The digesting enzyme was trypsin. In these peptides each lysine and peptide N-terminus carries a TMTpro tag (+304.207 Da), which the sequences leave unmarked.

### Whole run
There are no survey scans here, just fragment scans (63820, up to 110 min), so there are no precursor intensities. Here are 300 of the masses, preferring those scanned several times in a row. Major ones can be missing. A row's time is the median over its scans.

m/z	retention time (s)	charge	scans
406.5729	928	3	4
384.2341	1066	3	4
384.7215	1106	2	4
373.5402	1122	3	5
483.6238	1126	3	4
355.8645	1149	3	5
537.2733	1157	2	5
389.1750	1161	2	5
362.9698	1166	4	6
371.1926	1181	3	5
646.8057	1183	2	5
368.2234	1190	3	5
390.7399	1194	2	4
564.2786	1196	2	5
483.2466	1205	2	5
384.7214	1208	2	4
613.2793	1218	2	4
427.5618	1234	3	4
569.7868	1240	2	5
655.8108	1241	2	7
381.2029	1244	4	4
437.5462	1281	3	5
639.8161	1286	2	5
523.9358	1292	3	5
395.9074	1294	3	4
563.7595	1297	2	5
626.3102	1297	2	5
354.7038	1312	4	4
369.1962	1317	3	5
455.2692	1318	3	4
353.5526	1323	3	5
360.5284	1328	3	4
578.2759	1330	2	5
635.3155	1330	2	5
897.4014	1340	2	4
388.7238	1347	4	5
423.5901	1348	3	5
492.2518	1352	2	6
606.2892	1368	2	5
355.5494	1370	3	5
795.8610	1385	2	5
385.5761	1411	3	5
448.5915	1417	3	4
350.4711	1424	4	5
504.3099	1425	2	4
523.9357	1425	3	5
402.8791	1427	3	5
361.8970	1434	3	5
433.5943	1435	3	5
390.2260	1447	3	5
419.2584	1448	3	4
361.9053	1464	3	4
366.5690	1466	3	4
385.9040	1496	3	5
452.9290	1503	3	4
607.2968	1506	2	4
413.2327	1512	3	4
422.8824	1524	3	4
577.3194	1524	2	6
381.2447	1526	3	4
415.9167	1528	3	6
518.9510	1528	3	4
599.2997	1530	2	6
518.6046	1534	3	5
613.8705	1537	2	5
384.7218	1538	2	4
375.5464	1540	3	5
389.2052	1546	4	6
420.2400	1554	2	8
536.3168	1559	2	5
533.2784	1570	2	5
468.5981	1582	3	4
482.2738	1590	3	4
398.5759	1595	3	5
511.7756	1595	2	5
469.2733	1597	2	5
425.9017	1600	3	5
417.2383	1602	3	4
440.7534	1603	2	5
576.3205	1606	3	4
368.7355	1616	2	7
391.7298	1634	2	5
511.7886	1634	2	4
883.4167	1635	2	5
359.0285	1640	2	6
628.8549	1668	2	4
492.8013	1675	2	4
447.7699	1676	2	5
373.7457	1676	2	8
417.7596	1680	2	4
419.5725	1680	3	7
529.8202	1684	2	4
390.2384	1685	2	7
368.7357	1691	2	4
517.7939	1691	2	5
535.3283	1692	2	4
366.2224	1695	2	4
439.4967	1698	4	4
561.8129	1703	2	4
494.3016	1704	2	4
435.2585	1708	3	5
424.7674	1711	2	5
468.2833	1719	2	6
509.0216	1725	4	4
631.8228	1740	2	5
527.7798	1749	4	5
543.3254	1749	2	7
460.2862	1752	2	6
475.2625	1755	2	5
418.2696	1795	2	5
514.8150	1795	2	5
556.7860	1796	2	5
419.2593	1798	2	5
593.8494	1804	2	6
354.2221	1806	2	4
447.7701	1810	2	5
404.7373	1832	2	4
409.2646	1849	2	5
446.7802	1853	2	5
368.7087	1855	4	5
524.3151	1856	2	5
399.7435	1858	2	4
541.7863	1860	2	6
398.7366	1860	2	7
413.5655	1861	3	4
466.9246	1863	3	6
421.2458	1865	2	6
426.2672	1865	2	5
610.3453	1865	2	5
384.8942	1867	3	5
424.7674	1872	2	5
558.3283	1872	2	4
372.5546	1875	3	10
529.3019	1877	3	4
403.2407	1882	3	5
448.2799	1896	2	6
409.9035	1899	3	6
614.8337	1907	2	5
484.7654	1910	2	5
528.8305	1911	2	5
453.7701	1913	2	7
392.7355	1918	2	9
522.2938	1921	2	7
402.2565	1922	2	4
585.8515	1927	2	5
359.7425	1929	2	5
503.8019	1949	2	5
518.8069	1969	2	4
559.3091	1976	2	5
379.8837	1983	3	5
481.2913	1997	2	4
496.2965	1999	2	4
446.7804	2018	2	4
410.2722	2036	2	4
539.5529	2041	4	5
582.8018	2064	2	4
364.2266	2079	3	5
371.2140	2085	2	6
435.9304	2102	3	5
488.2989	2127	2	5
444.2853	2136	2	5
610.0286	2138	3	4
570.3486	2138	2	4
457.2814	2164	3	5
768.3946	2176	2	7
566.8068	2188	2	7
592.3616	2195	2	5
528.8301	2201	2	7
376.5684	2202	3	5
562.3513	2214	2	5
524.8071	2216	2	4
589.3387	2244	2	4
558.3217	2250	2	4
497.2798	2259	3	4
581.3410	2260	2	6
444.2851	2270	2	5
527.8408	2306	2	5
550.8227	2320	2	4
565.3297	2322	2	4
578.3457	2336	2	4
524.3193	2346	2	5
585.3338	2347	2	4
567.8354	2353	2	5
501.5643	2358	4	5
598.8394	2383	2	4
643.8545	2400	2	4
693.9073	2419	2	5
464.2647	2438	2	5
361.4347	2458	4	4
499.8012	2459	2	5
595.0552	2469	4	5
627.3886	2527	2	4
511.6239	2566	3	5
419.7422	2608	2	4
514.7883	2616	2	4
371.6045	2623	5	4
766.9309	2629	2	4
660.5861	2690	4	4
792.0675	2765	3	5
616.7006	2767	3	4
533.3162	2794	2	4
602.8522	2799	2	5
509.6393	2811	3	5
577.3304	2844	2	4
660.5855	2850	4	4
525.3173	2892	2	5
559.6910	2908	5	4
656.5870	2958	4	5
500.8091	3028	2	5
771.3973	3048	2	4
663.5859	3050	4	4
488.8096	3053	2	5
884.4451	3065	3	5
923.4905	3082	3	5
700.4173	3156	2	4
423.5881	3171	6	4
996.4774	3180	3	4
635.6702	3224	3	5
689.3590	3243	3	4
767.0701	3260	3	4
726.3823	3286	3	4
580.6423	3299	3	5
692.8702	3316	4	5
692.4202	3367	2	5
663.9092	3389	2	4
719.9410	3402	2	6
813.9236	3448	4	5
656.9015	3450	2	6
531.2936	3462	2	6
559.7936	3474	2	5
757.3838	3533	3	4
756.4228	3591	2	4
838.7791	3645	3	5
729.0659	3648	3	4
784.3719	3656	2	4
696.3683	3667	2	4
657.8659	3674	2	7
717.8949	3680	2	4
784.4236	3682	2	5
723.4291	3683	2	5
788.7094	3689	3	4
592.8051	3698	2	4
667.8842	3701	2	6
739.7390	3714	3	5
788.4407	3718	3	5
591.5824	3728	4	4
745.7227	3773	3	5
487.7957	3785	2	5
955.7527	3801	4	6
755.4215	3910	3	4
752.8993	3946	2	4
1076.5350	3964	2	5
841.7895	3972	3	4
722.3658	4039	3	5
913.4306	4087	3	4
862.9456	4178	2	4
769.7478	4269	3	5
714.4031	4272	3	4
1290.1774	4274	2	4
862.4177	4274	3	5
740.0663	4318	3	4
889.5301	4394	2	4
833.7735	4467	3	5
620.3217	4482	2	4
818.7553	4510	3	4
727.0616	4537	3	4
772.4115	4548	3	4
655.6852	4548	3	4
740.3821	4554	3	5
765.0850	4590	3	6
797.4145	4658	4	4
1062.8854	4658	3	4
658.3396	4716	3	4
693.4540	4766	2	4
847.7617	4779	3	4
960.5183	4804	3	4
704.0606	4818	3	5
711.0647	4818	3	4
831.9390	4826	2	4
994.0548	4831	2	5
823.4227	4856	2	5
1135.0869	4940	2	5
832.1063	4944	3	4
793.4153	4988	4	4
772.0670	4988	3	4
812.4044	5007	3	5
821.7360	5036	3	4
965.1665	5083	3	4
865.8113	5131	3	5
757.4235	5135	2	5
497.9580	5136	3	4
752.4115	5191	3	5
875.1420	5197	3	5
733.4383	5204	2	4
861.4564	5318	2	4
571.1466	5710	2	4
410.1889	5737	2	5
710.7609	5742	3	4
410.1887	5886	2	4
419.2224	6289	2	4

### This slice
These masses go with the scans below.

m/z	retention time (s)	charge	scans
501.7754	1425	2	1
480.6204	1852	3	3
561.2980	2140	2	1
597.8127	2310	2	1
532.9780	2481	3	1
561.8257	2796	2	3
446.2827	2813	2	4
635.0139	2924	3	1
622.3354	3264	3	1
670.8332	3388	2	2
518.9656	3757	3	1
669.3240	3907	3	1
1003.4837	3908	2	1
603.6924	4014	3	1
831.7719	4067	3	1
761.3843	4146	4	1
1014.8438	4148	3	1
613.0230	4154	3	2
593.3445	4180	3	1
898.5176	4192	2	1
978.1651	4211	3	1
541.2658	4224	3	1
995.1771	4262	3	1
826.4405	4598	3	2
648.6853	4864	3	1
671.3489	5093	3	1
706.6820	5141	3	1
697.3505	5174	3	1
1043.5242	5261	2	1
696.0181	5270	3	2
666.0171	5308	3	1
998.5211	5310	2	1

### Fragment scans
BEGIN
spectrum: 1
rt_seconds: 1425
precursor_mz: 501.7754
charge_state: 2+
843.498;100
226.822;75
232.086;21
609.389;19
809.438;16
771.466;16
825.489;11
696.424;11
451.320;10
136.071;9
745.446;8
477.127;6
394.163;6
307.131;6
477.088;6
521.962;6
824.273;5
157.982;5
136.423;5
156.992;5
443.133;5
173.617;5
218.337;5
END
Assigned peaks: none made
Plausible peptides: no peptide assigned

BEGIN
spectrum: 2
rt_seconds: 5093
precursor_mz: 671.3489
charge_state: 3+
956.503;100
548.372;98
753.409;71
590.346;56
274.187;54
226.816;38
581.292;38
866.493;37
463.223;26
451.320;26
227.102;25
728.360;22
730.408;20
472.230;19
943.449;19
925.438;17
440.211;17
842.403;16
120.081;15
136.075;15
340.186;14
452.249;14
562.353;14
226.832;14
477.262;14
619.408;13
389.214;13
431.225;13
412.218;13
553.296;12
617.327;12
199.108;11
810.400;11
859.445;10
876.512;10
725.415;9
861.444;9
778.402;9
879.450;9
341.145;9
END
Assigned peaks: y2 at 274.187, y3 at 389.214, y5 at 617.327, y6 at 730.408, y7 at 859.445, y8 at 956.503, b1 at 452.249, b2 at 581.292, b3 at 728.360, b4 at 842.403, b5 at 943.449, b4-CH4SO at 778.402, b5-CH4SO at 879.450, b5-H2O at 925.438, a2 at 553.296, IPE internal at 340.186, imm F at 120.081
Plausible peptides:
* M(ox)EFNTIPEIIDDVR (99%)

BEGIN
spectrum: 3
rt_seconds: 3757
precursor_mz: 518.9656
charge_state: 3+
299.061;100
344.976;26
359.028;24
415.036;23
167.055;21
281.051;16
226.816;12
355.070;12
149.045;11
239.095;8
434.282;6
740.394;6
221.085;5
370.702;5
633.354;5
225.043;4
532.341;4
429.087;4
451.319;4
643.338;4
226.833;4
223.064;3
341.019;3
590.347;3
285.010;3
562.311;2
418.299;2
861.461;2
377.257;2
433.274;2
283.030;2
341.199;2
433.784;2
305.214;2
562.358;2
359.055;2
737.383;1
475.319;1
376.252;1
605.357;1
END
Assigned peaks: y5 at 643.338, y6 at 740.394, y6++ at 370.702, b1 at 418.299, b2 at 532.341, whole tag at 305.214
Plausible peptides:
* INPSVPPELER (90%)

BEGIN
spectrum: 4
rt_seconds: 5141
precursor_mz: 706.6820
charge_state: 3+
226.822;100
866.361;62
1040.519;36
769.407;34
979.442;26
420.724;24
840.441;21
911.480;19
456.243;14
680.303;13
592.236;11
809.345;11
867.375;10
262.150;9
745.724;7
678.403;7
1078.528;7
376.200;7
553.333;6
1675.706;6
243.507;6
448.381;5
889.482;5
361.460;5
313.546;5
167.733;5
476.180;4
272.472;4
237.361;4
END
Assigned peaks: y2 at 262.150, y5 at 680.303, y6 at 809.345, y7 at 866.361, y8 at 979.442, y9 at 1078.528, b2 at 553.333, b4 at 769.407, b5 at 840.441, b6 at 911.480, b7 at 1040.519, y4-NH3 at 592.236, GEAW(diox) internal at 476.180
Plausible peptides:
* TFTDAAEVIGEAW(diox)ESR (85%)

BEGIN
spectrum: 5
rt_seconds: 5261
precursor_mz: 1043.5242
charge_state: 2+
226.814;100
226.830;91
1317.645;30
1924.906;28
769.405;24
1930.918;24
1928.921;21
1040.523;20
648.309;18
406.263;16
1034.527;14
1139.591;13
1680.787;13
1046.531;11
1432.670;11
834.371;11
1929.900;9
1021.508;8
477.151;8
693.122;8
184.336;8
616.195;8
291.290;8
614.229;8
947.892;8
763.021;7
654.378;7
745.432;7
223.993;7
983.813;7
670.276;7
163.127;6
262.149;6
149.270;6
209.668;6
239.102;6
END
Against scan 4, this peptide measures about 31.99 Da lighter. Shared peaks include that scan's b4, b7 and y2. Moved by the same mass: that scan's y5 to 648.309, y7 to 834.371, y9 to 1046.531.
Assigned peaks: y2 at 262.149, y5 at 648.309, y7 at 834.371, y9 at 1046.531, y12 at 1317.645, y13 at 1432.670, y15 at 1680.787, b1 at 406.263, b3 at 654.378, b4 at 769.405, b7 at 1040.523, b8 at 1139.591, p-H2O++ at 1034.527
Plausible peptides:
* TFTDAAEVIGEAWESR (99%)

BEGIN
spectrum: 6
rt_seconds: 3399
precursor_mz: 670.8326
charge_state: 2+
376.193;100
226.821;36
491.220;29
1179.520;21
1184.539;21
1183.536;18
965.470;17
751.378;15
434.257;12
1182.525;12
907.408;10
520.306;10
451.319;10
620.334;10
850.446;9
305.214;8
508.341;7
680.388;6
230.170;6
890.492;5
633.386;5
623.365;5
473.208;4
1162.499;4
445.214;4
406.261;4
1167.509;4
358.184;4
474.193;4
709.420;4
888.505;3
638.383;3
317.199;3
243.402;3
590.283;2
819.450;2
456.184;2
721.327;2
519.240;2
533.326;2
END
Assigned peaks: y4 at 376.193, y5 at 491.220, y6 at 590.283, y7 at 721.327, y8 at 907.408, b1 at 434.257, b2 at 620.334, b3 at 751.378, b4 at 850.446, b5 at 965.470, y4-H2O at 358.184, y5-H2O at 473.208, y5-NH3 at 474.193, a1 at 406.261, whole tag at 305.214
Plausible peptides:
* EWMVDGSGR (99%)

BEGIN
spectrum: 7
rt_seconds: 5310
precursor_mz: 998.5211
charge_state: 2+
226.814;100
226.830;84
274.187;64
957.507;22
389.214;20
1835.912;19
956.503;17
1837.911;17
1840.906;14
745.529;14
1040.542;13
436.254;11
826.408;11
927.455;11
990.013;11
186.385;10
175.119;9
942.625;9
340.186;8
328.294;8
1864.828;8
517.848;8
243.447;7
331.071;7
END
Compared with scan 2, this peptide measures about 16.00 Da lighter. The peaks in common include that scan's y2, y3 and y8. Moved by the same mass: scan 2's b1 to 436.254, b4 to 826.408, b5 to 927.455.
Assigned peaks: y1 at 175.119, y2 at 274.187, y3 at 389.214, y8 at 956.503, b1 at 436.254, b4 at 826.408, b5 at 927.455, b6 at 1040.542, p-NH3++ at 990.013, IPE internal at 340.186
Plausible peptides:
* MEFNTIPEIIDDVR (99%)

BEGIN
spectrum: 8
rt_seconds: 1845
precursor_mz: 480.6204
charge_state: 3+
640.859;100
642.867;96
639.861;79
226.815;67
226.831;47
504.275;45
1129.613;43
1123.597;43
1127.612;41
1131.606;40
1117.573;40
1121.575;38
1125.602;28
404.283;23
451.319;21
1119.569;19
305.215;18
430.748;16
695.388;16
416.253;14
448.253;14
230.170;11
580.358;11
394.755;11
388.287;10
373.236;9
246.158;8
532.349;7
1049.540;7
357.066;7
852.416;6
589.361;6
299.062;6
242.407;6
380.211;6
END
Assigned peaks: y1 at 451.319, y2 at 580.358, y3 at 695.388, b1 at 404.283, b3 at 589.361, b4++ at 373.236, b5++ at 430.748, whole tag at 305.215
Plausible peptides:
* VQGRDEK (90%)

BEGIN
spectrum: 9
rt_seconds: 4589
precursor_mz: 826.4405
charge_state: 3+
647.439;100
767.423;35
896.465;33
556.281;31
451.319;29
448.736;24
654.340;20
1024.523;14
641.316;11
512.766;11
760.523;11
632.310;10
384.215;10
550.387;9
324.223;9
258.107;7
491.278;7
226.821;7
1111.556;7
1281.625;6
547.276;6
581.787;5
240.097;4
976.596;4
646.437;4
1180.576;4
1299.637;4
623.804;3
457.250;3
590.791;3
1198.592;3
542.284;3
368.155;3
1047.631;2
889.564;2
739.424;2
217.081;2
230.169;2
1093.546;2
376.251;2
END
Assigned peaks: y1 at 451.319, y2 at 550.387, y3 at 647.439, y3++ at 324.223, y4 at 760.523, y5 at 889.564, y6 at 976.596, y7 at 1047.631, b1 at 376.251, b2 at 491.278, b3 at 654.340, b4 at 767.423, b5 at 896.465, b6 at 1024.523, b7 at 1111.556, b8 at 1198.592, b9 at 1299.637, b7-H2O at 1093.546, b8-H2O at 1180.576, b9-H2O at 1281.625, a4 at 739.424, SE internal at 217.081, EQ-H2O internal at 240.097, EQ internal at 258.107
Plausible peptides:
* ADYLEQSSTMASEIPVK (99%)

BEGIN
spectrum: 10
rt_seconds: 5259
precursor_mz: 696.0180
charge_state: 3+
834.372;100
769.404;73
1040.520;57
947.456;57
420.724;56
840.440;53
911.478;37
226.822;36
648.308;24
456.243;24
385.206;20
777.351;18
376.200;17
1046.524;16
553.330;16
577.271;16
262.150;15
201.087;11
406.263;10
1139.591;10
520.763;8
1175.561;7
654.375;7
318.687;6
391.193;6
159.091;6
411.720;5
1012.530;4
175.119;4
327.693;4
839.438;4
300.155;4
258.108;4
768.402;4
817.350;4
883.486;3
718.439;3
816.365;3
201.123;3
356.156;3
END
The same neutral mass as scan 5, in a different charge state and at about the same time. Shared peaks include that scan's b3, b4, b7, b8, y2, y5, y7 and y9.
Assigned peaks: y1 at 175.119, y2 at 262.150, y3 at 391.193, y4 at 577.271, y5 at 648.308, y6 at 777.351, y7 at 834.372, y8 at 947.456, y9 at 1046.524, y10 at 1175.561, b1 at 406.263, b2 at 553.330, b3 at 654.375, b4 at 769.404, b5 at 840.440, b6 at 911.478, b7 at 1040.520, b8 at 1139.591, y7-H2O at 816.365, y7-NH3 at 817.350, a6 at 883.486, a7 at 1012.530, AE internal at 201.087, DAA internal at 258.108, AEV internal at 300.155, imm W at 159.091
Plausible peptides:
* TFTDAAEVIGEAWESR (99%)

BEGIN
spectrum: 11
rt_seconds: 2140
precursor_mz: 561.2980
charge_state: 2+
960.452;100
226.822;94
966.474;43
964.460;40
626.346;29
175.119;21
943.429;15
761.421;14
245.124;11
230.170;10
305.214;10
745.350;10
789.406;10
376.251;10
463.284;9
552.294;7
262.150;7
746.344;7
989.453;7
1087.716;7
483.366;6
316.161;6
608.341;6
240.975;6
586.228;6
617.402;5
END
Assigned peaks: y1 at 175.119, y2 at 262.150, y6 at 746.344, b1 at 376.251, b2 at 463.284, b3 at 626.346, b4 at 789.406, y2-NH3 at 245.124, y3-NH3 at 316.161, b3-H2O at 608.341, p-H2O++ at 552.294, whole tag at 305.214
Plausible peptides:
* ASYYASR (99%)

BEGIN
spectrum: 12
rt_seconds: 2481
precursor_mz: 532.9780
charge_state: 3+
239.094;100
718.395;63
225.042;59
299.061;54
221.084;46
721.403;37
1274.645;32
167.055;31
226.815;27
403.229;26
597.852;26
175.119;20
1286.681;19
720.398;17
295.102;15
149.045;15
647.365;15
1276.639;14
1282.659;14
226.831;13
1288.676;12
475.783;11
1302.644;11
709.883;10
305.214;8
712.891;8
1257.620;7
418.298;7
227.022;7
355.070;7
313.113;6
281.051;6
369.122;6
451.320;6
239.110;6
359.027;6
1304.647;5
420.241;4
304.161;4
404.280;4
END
Assigned peaks: y1 at 175.119, y2 at 304.161, y3 at 403.229, y5++ at 475.783, b1 at 418.298, b3 at 647.365, b5++ at 597.852, whole tag at 305.214
Plausible peptides:
* INDKDVER (90%)

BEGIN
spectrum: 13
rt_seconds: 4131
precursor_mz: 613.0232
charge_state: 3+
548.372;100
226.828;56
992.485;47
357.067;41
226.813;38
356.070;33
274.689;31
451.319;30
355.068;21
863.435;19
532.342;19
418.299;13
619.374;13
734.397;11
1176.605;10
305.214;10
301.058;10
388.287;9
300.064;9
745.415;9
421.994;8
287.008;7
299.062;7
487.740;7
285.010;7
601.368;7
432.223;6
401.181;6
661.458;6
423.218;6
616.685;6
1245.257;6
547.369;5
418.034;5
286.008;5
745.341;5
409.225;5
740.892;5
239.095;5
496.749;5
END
Assigned peaks: y1 at 451.319, y2 at 548.372, y2++ at 274.689, y3 at 661.458, b1 at 418.299, b2 at 532.342, b3 at 619.374, b4 at 734.397, b5 at 863.435, b6 at 992.485, b8 at 1176.605, b3-H2O at 601.368, whole tag at 305.214
Plausible peptides:
* INSN(deam)EELALPK (99%)

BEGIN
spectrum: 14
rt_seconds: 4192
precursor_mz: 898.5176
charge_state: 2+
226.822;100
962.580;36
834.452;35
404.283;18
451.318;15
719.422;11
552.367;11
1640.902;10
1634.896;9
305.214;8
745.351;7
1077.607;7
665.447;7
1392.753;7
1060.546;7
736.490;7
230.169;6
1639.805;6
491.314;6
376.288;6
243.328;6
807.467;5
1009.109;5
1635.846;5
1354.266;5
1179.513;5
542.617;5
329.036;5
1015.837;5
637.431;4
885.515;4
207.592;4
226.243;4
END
Assigned peaks: y1 at 451.318, y2 at 552.367, y3 at 665.447, y4 at 736.490, y6 at 962.580, y7 at 1077.607, y10 at 1392.753, b1 at 404.283, b2 at 491.314, b4 at 719.422, b5 at 834.452, b7 at 1060.546, a1 at 376.288, whole tag at 305.214
Plausible peptides:
* VSLDDPEALTK (99%)

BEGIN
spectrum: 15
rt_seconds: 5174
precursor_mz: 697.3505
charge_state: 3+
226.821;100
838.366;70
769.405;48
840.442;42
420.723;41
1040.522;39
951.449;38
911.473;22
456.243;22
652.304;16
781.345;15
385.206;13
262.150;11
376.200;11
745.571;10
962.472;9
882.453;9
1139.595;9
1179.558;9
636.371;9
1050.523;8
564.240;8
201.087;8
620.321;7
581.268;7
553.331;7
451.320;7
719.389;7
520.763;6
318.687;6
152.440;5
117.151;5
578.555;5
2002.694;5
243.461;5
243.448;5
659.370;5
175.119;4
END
Against scan 5, this peptide measures about 4.00 Da heavier. Recurring here: that scan's b4, b7, b8 and y2. Moved by the same mass: that scan's y5 to 652.304, y7 to 838.366, y9 to 1050.523.
Assigned peaks: y1 at 175.119, y2 at 262.150, y4 at 581.268, y5 at 652.304, y6 at 781.345, y7 at 838.366, y8 at 951.449, y9 at 1050.523, y10 at 1179.558, b2 at 553.331, b4 at 769.405, b5 at 840.442, b6 at 911.473, b7 at 1040.522, b8 at 1139.595, y4-NH3 at 564.240, b3-H2O at 636.371, AE internal at 201.087
Plausible peptides:
* TFTDAAEVIGEAW(kyn)ESR (85%)

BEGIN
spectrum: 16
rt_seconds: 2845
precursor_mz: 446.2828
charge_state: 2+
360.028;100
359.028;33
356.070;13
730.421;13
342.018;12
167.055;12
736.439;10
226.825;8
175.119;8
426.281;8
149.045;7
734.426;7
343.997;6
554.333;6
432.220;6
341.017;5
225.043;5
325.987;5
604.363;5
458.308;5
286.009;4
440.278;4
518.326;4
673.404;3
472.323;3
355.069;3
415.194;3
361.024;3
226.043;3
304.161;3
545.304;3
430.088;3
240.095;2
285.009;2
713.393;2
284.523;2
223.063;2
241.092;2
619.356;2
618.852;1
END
Assigned peaks: none made
Plausible peptides: no peptide assigned

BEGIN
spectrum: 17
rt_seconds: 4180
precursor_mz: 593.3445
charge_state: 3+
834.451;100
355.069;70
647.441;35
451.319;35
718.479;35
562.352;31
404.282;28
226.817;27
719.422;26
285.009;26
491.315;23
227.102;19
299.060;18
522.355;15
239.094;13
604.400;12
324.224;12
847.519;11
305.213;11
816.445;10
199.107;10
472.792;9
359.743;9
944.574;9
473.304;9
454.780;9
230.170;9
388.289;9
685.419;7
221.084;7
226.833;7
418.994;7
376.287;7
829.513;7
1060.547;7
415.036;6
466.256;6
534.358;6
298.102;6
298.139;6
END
Compared with scan 14, the neutral mass is about 18.01 Da lighter. The peaks in common include that scan's b1, b2, b4, b5, b7 and y1. Moved by the same mass: scan 14's y2 to 534.358, y3 to 647.441, y4 to 718.479, y6 to 944.574.
Assigned peaks: y1 at 451.319, y2 at 534.358, y3 at 647.441, y3++ at 324.224, y4 at 718.479, y4++ at 359.743, y5 at 847.519, y6 at 944.574, y6++ at 472.792, b1 at 404.282, b2 at 491.315, b3 at 604.400, b4 at 719.422, b5 at 834.451, b7 at 1060.547, y5-H2O at 829.513, b2-H2O at 473.304, b5-H2O at 816.445, a1 at 376.287, PE-CO internal at 199.107, PE internal at 227.102, PEA internal at 298.139, whole tag at 305.213
Plausible peptides:
* VSLDDPEALT(-h2o)K (90%)

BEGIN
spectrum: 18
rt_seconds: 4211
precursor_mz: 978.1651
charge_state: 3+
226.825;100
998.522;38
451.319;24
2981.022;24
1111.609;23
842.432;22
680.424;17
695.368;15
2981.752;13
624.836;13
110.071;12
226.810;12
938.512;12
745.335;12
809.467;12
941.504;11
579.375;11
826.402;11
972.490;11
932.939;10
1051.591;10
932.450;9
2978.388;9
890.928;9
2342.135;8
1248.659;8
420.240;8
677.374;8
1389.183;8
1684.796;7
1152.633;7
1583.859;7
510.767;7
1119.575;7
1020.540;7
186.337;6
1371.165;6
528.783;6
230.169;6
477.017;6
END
Assigned peaks: y1 at 451.319, y2 at 579.375, y3 at 680.424, y4 at 809.467, y5 at 938.512, y6 at 1051.591, y7 at 1152.633, y12 at 1684.796, b1 at 420.240, b3 at 695.368, b4 at 842.432, b5 at 941.504, b6 at 998.522, b7 at 1111.609, b8 at 1248.659, b8++ at 624.836, b12++ at 826.402, b13++ at 890.928, b14-H2O++ at 932.450, b14-NH3++ at 932.939, p-NH3+++ at 972.490, imm H at 110.071
Plausible peptides:
* DFQFVGIHSNSDETLEETQK (99%)

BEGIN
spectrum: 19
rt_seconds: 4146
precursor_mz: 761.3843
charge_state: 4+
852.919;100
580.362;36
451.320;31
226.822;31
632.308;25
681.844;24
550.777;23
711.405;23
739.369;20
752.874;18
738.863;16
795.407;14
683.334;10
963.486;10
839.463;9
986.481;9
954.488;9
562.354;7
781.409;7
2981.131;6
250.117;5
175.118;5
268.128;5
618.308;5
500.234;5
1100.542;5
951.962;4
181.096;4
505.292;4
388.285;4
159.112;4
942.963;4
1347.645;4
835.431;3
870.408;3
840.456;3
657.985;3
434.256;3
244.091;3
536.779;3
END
Assigned peaks: y1 at 451.320, y2 at 580.362, y3 at 711.405, y5 at 839.463, y6 at 954.488, b1 at 434.256, b2 at 505.292, b5 at 835.431, b7 at 963.486, b8 at 1100.542, b8++ at 550.777, b9++ at 632.308, b10++ at 681.844, b12++ at 738.863, b13++ at 795.407, b14++ at 852.919, b16++ at 951.962, y2-H2O at 562.354, b16-H2O++ at 942.963, b17-H2O++ at 986.481, DGA internal at 244.091, PTSVD internal at 500.234, b12++ isotope at 739.369
Plausible peptides:
* EAMQAGAHYVGGLDPTSVDGAMEK (99%)

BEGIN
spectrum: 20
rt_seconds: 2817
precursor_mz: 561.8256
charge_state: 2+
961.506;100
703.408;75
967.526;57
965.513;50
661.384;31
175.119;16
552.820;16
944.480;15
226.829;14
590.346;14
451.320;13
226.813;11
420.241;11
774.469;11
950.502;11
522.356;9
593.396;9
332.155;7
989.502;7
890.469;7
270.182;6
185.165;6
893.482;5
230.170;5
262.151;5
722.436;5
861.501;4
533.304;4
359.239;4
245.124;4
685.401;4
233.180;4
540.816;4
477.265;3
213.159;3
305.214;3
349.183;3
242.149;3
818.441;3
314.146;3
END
Assigned peaks: y1 at 175.119, y2 at 262.151, y3 at 349.183, y5 at 533.304, y7 at 703.408, b1 at 420.241, b2 at 477.265, b3 at 590.346, b4 at 661.384, b5 at 774.469, b6 at 861.501, y2-NH3 at 245.124, y3-NH3 at 332.155, y7-H2O at 685.401, p-H2O++ at 552.820, GLA internal at 242.149, whole tag at 305.214
Plausible peptides:
* DGLALSSR (99%)

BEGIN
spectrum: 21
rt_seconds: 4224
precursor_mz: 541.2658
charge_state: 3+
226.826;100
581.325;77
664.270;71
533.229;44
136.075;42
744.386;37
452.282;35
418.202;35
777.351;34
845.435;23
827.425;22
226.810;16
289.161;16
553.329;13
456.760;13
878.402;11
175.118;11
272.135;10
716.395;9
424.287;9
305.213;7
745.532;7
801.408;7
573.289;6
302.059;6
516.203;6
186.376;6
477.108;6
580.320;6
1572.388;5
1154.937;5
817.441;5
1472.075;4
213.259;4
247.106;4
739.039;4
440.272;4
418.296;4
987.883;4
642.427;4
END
Assigned peaks: y1 at 175.118, y2 at 289.161, y3 at 418.202, y4 at 533.229, y5 at 664.270, y6 at 777.351, y7 at 878.402, b1 at 452.282, b2 at 581.325, b3 at 744.386, b4 at 845.435, y2-NH3 at 272.135, y4-NH3 at 516.203, b4-H2O at 827.425, a1 at 424.287, a2 at 553.329, a3 at 716.395, a4 at 817.441, imm Y at 136.075, whole tag at 305.213
Plausible peptides:
* FEYTLMDENR (99%)

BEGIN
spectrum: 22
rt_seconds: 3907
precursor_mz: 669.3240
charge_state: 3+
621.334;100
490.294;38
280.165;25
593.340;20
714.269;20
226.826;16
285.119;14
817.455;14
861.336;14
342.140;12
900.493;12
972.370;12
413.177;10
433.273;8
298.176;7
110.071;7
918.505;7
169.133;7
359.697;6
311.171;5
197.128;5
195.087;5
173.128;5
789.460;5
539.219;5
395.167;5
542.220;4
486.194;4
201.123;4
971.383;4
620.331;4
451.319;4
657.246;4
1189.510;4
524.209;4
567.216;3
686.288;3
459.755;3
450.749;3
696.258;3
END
Assigned peaks: y2 at 285.119, y3 at 342.140, y4 at 413.177, y5 at 542.220, y6 at 657.246, y7 at 714.269, y8 at 861.336, y11 at 1189.510, b1 at 433.273, b2 at 490.294, b3 at 621.334, b5 at 817.455, b6 at 918.505, y4-H2O at 395.167, y5-H2O at 524.209, y7-H2O at 696.258, y9-H2O at 971.383, y9-NH3 at 972.370, y9-H2O++ at 486.194, b6-H2O at 900.493, a3 at 593.340, a5 at 789.460, PV-CO internal at 169.133, VT-CO internal at 173.128, GH internal at 195.087, PV internal at 197.128, VT internal at 201.123, PVT-H2O internal at 280.165, PVT internal at 298.176, imm H at 110.071
Plausible peptides:
* QGMPVTVQFGDEAGHE (99%)

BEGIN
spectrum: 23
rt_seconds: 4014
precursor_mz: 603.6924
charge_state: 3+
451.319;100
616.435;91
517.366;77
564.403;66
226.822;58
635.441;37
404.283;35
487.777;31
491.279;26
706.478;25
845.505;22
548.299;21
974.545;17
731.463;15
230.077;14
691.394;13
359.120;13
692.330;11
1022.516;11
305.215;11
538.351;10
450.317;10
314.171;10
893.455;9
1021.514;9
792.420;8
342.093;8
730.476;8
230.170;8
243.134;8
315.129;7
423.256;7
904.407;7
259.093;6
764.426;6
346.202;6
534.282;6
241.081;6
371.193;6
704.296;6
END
Assigned peaks: y1 at 451.319, y2 at 564.403, y3 at 635.441, y4 at 706.478, b1 at 404.283, b2 at 517.366, b3 at 616.435, b4 at 731.463, b5 at 845.505, b6 at 974.545, N(deam)N internal at 230.077, EE-H2O internal at 241.081, EE internal at 259.093, N(deam)NE internal at 359.120, whole tag at 305.215
Plausible peptides:
* VLVN(deam)NEEAALK (65%)
* VLVNN(deam)EEAALK (35%)

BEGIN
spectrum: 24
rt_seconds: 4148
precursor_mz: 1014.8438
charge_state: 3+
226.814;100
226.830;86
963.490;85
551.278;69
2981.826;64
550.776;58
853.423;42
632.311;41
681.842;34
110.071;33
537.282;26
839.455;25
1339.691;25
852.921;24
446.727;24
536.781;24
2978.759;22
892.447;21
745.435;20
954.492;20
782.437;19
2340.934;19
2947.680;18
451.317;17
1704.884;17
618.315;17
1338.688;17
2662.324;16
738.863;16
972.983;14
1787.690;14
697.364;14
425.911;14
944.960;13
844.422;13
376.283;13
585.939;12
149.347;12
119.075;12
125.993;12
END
Same neutral mass as scan 19, at another charge and at about the same time. Recurring here: scan 19's b8++, b9++, b10++, b12++, b14++, y1, y5 and y6.
Assigned peaks: y1 at 451.317, y4 at 782.437, y5 at 839.455, y6 at 954.492, y10 at 1338.688, b6 at 892.447, b7 at 963.490, b8++ at 550.776, b9++ at 632.311, b10++ at 681.842, b12++ at 738.863, b14++ at 852.921, b3-H2O at 618.315, imm H at 110.071, b8++ isotope at 551.278, b14++ isotope at 853.423, y10 isotope at 1339.691
Plausible peptides:
* EAMQAGAHYVGGLDPTSVDGAMEK (90%)

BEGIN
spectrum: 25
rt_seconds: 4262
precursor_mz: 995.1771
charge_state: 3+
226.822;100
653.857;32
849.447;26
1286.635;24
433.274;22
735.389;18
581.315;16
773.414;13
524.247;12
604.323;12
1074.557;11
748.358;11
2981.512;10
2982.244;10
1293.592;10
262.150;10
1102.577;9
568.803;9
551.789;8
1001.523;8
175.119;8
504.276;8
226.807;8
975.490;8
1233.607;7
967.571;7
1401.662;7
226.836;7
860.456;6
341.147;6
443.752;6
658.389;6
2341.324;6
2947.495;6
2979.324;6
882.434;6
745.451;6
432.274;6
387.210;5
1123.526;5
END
Assigned peaks: y1 at 175.119, y8 at 748.358, y10 at 975.490, y11 at 1074.557, y13 at 1286.635, y14 at 1401.662, b8++ at 568.803, b9++ at 604.323, b10++ at 653.857, b11++ at 735.389, b13++ at 849.447
Plausible peptides:
* DRPTFSAGAVYIDPDVNISGTSPSGR (90%)

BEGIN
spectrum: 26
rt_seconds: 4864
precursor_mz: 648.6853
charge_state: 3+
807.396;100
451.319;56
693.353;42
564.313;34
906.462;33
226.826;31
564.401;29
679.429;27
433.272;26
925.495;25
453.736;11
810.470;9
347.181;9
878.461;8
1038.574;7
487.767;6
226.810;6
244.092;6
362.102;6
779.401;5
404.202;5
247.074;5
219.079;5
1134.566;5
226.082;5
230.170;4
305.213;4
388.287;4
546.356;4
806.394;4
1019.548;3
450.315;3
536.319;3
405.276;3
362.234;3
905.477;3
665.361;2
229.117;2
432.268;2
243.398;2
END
Assigned peaks: y1 at 451.319, y2 at 564.401, y3 at 679.429, y4 at 810.470, y5 at 925.495, y6 at 1038.574, b1 at 362.234, b2 at 433.272, b3 at 564.313, b4 at 693.353, b5 at 807.396, b6 at 906.462, b7 at 1019.548, b8 at 1134.566, a2 at 405.276, a3 at 536.319, a4 at 665.361, a5 at 779.401, DM-CO internal at 219.079, EN-H2O internal at 226.082, ID internal at 229.117, EN internal at 244.092, DM internal at 247.074, DMD internal at 362.102, whole tag at 305.213
Plausible peptides:
* GAMENVIDMDLK (99%)

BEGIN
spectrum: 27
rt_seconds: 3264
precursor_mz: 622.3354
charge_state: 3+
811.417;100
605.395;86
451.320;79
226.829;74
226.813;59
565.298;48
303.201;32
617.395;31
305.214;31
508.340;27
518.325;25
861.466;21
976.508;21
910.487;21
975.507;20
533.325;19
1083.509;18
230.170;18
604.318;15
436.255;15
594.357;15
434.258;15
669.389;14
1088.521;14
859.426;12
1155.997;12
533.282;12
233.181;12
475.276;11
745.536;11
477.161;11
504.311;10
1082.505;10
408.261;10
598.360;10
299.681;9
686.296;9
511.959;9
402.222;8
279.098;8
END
Assigned peaks: y1 at 451.320, y2 at 598.360, y2++ at 299.681, y3 at 669.389, b1 at 434.258, b2 at 533.325, b4 at 811.417, b5 at 910.487, whole tag at 305.214
Plausible peptides:
* EVYDVQSAAM(ox)K (99%)
Further peaks fit a co-eluting peptide: VNVDENPSVPGK [z=3] - y2 at 508.340, b2 at 518.325, y3 at 605.395, b3 at 617.395, b5 at 861.466, b6 at 975.507

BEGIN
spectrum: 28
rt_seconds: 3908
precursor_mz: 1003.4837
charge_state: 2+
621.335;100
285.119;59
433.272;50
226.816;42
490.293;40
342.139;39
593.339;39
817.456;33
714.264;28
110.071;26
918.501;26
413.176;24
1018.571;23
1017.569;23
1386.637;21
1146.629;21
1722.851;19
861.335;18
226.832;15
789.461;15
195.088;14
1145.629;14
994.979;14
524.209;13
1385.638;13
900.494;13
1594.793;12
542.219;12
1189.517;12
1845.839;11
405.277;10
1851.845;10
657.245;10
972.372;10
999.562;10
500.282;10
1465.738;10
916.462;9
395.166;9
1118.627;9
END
The same neutral mass as scan 22, at another charge and at about the same time. Recurring here: scan 22's y2, y3, y4, y5, y6, y7, y8 and y11.
Assigned peaks: y2 at 285.119, y3 at 342.139, y4 at 413.176, y5 at 542.219, y6 at 657.245, y7 at 714.264, y8 at 861.335, y11 at 1189.517, y13 at 1385.638, b1 at 433.272, b2 at 490.293, b3 at 621.335, b5 at 817.456, b6 at 918.501, b7 at 1017.569, b8 at 1145.629, y4-H2O at 395.166, y5-H2O at 524.209, y9-NH3 at 972.372, b6-H2O at 900.494, b7-H2O at 999.562, a1 at 405.277, a3 at 593.339, a5 at 789.461, GH internal at 195.088, imm H at 110.071, b7 isotope at 1018.571, y13 isotope at 1386.637
Plausible peptides:
* QGMPVTVQFGDEAGHE (99%)

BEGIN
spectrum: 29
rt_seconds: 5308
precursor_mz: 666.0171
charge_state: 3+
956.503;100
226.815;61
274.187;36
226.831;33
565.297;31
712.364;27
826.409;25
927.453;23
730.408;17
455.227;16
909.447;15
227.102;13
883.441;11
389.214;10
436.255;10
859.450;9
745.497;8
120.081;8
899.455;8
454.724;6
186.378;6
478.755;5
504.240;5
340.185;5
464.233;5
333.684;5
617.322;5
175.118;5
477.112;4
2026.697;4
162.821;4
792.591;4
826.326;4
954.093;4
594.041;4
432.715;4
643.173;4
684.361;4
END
The same neutral mass as scan 7, at another charge and at about the same time. Recurring here: scan 7's b1, b4, b5, y1, y2, y3 and y8.
Assigned peaks: y1 at 175.118, y2 at 274.187, y3 at 389.214, y4 at 504.240, y5 at 617.322, y6 at 730.408, y7 at 859.450, y8 at 956.503, y8++ at 478.755, b1 at 436.255, b2 at 565.297, b3 at 712.364, b4 at 826.409, b5 at 927.453, b5-H2O at 909.447, a5 at 899.455, PE internal at 227.102, IPE internal at 340.185, imm F at 120.081
Plausible peptides:
* MEFNTIPEIIDDVR (99%)

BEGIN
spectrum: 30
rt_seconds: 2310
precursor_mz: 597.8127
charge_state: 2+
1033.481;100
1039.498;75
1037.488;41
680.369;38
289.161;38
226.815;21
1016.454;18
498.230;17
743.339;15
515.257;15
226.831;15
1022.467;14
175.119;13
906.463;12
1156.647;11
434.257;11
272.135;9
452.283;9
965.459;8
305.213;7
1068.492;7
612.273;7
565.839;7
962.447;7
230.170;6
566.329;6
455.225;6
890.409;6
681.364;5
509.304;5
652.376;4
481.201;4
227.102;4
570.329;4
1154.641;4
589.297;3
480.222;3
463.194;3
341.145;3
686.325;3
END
Assigned peaks: y1 at 175.119, y2 at 289.161, y4 at 515.257, y6 at 686.325, y7 at 743.339, b1 at 452.283, b2 at 509.304, b3 at 566.329, b4 at 680.369, b6 at 906.463, y2-NH3 at 272.135, y4-NH3 at 498.230, y5-NH3 at 612.273, a4 at 652.376, p-NH3++ at 589.297, NPE internal at 341.145, whole tag at 305.213
Plausible peptides:
* FGGNPENR (99%)

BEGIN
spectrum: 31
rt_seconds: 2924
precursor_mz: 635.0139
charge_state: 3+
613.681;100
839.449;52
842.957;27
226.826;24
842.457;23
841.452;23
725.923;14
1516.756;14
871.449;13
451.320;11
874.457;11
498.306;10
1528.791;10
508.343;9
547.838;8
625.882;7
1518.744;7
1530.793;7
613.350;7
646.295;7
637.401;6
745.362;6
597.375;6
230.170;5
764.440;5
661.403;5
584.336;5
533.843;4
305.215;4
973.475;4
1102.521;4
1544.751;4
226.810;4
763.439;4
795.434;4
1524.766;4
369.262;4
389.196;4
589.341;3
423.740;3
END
Assigned peaks: b1++ at 369.262, b3++ at 498.306, b4++ at 547.838, b5++ at 597.375, b6++ at 625.882, b7++ at 661.403, b8++ at 725.923, y3-CH4SO at 389.196, y6-CH4SO at 646.295, y7-CH4SO at 745.362, y9-CH4SO at 973.475, y10-CH4SO at 1102.521, p-CH4SO+++ at 613.681, whole tag at 305.215
Plausible peptides:
* KEEVVGAEM(ox)MR (45%)
* KEEVVGAEMM(ox)R (40%)

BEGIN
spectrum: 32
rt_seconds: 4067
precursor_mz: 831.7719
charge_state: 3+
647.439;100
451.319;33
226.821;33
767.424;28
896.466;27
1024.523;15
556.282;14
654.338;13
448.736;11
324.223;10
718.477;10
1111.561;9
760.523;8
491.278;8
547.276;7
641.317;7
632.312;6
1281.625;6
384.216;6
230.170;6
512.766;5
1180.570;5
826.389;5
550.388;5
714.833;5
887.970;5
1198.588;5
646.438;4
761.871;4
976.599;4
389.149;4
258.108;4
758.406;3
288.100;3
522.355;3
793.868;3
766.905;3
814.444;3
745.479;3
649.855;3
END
Against scan 9, this peptide measures about 15.99 Da heavier. Shared peaks include scan 9's b7, b8, y1, y2, y3, y3++, y4 and y6.
Assigned peaks: y1 at 451.319, y2 at 550.388, y3 at 647.439, y3++ at 324.223, y4 at 760.523, y6 at 976.599, b2 at 491.278, b3 at 654.338, b4 at 767.424, b5 at 896.466, b6 at 1024.523, b7 at 1111.561, b8 at 1198.588, b8-H2O at 1180.570, b9-H2O at 1281.625, EQ internal at 258.108
Plausible peptides:
* ADYLEQSSTM(ox)ASEIPVK (99%)

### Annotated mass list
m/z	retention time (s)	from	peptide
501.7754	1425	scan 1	no label
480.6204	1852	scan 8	VQGRDEK
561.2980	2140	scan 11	ASYYASR
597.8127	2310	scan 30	FGGNPENR
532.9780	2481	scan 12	INDKDVER
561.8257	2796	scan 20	DGLALSSR
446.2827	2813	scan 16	no label
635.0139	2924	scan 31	KEEVVGAEM(ox)MR (site uncertain)
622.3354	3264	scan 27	EVYDVQSAAM(ox)K
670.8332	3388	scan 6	EWMVDGSGR
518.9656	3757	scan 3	INPSVPPELER
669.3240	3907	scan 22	QGMPVTVQFGDEAGHE
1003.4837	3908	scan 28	QGMPVTVQFGDEAGHE
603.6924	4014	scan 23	VLVN(deam)NEEAALK (site uncertain)
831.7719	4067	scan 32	ADYLEQSSTM(ox)ASEIPVK
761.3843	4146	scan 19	EAMQAGAHYVGGLDPTSVDGAMEK
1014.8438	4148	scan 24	EAMQAGAHYVGGLDPTSVDGAMEK
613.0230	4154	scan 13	INSN(deam)EELALPK
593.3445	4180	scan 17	VSLDDPEALT(-h2o)K
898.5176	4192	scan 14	VSLDDPEALTK
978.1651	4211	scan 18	DFQFVGIHSNSDETLEETQK
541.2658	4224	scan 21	FEYTLMDENR
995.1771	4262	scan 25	DRPTFSAGAVYIDPDVNISGTSPSGR
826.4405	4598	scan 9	ADYLEQSSTMASEIPVK
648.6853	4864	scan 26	GAMENVIDMDLK
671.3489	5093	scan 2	M(ox)EFNTIPEIIDDVR
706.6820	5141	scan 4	TFTDAAEVIGEAW(diox)ESR
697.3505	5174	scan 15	TFTDAAEVIGEAW(kyn)ESR
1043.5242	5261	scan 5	TFTDAAEVIGEAWESR
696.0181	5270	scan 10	TFTDAAEVIGEAWESR
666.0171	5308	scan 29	MEFNTIPEIIDDVR
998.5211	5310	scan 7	MEFNTIPEIIDDVR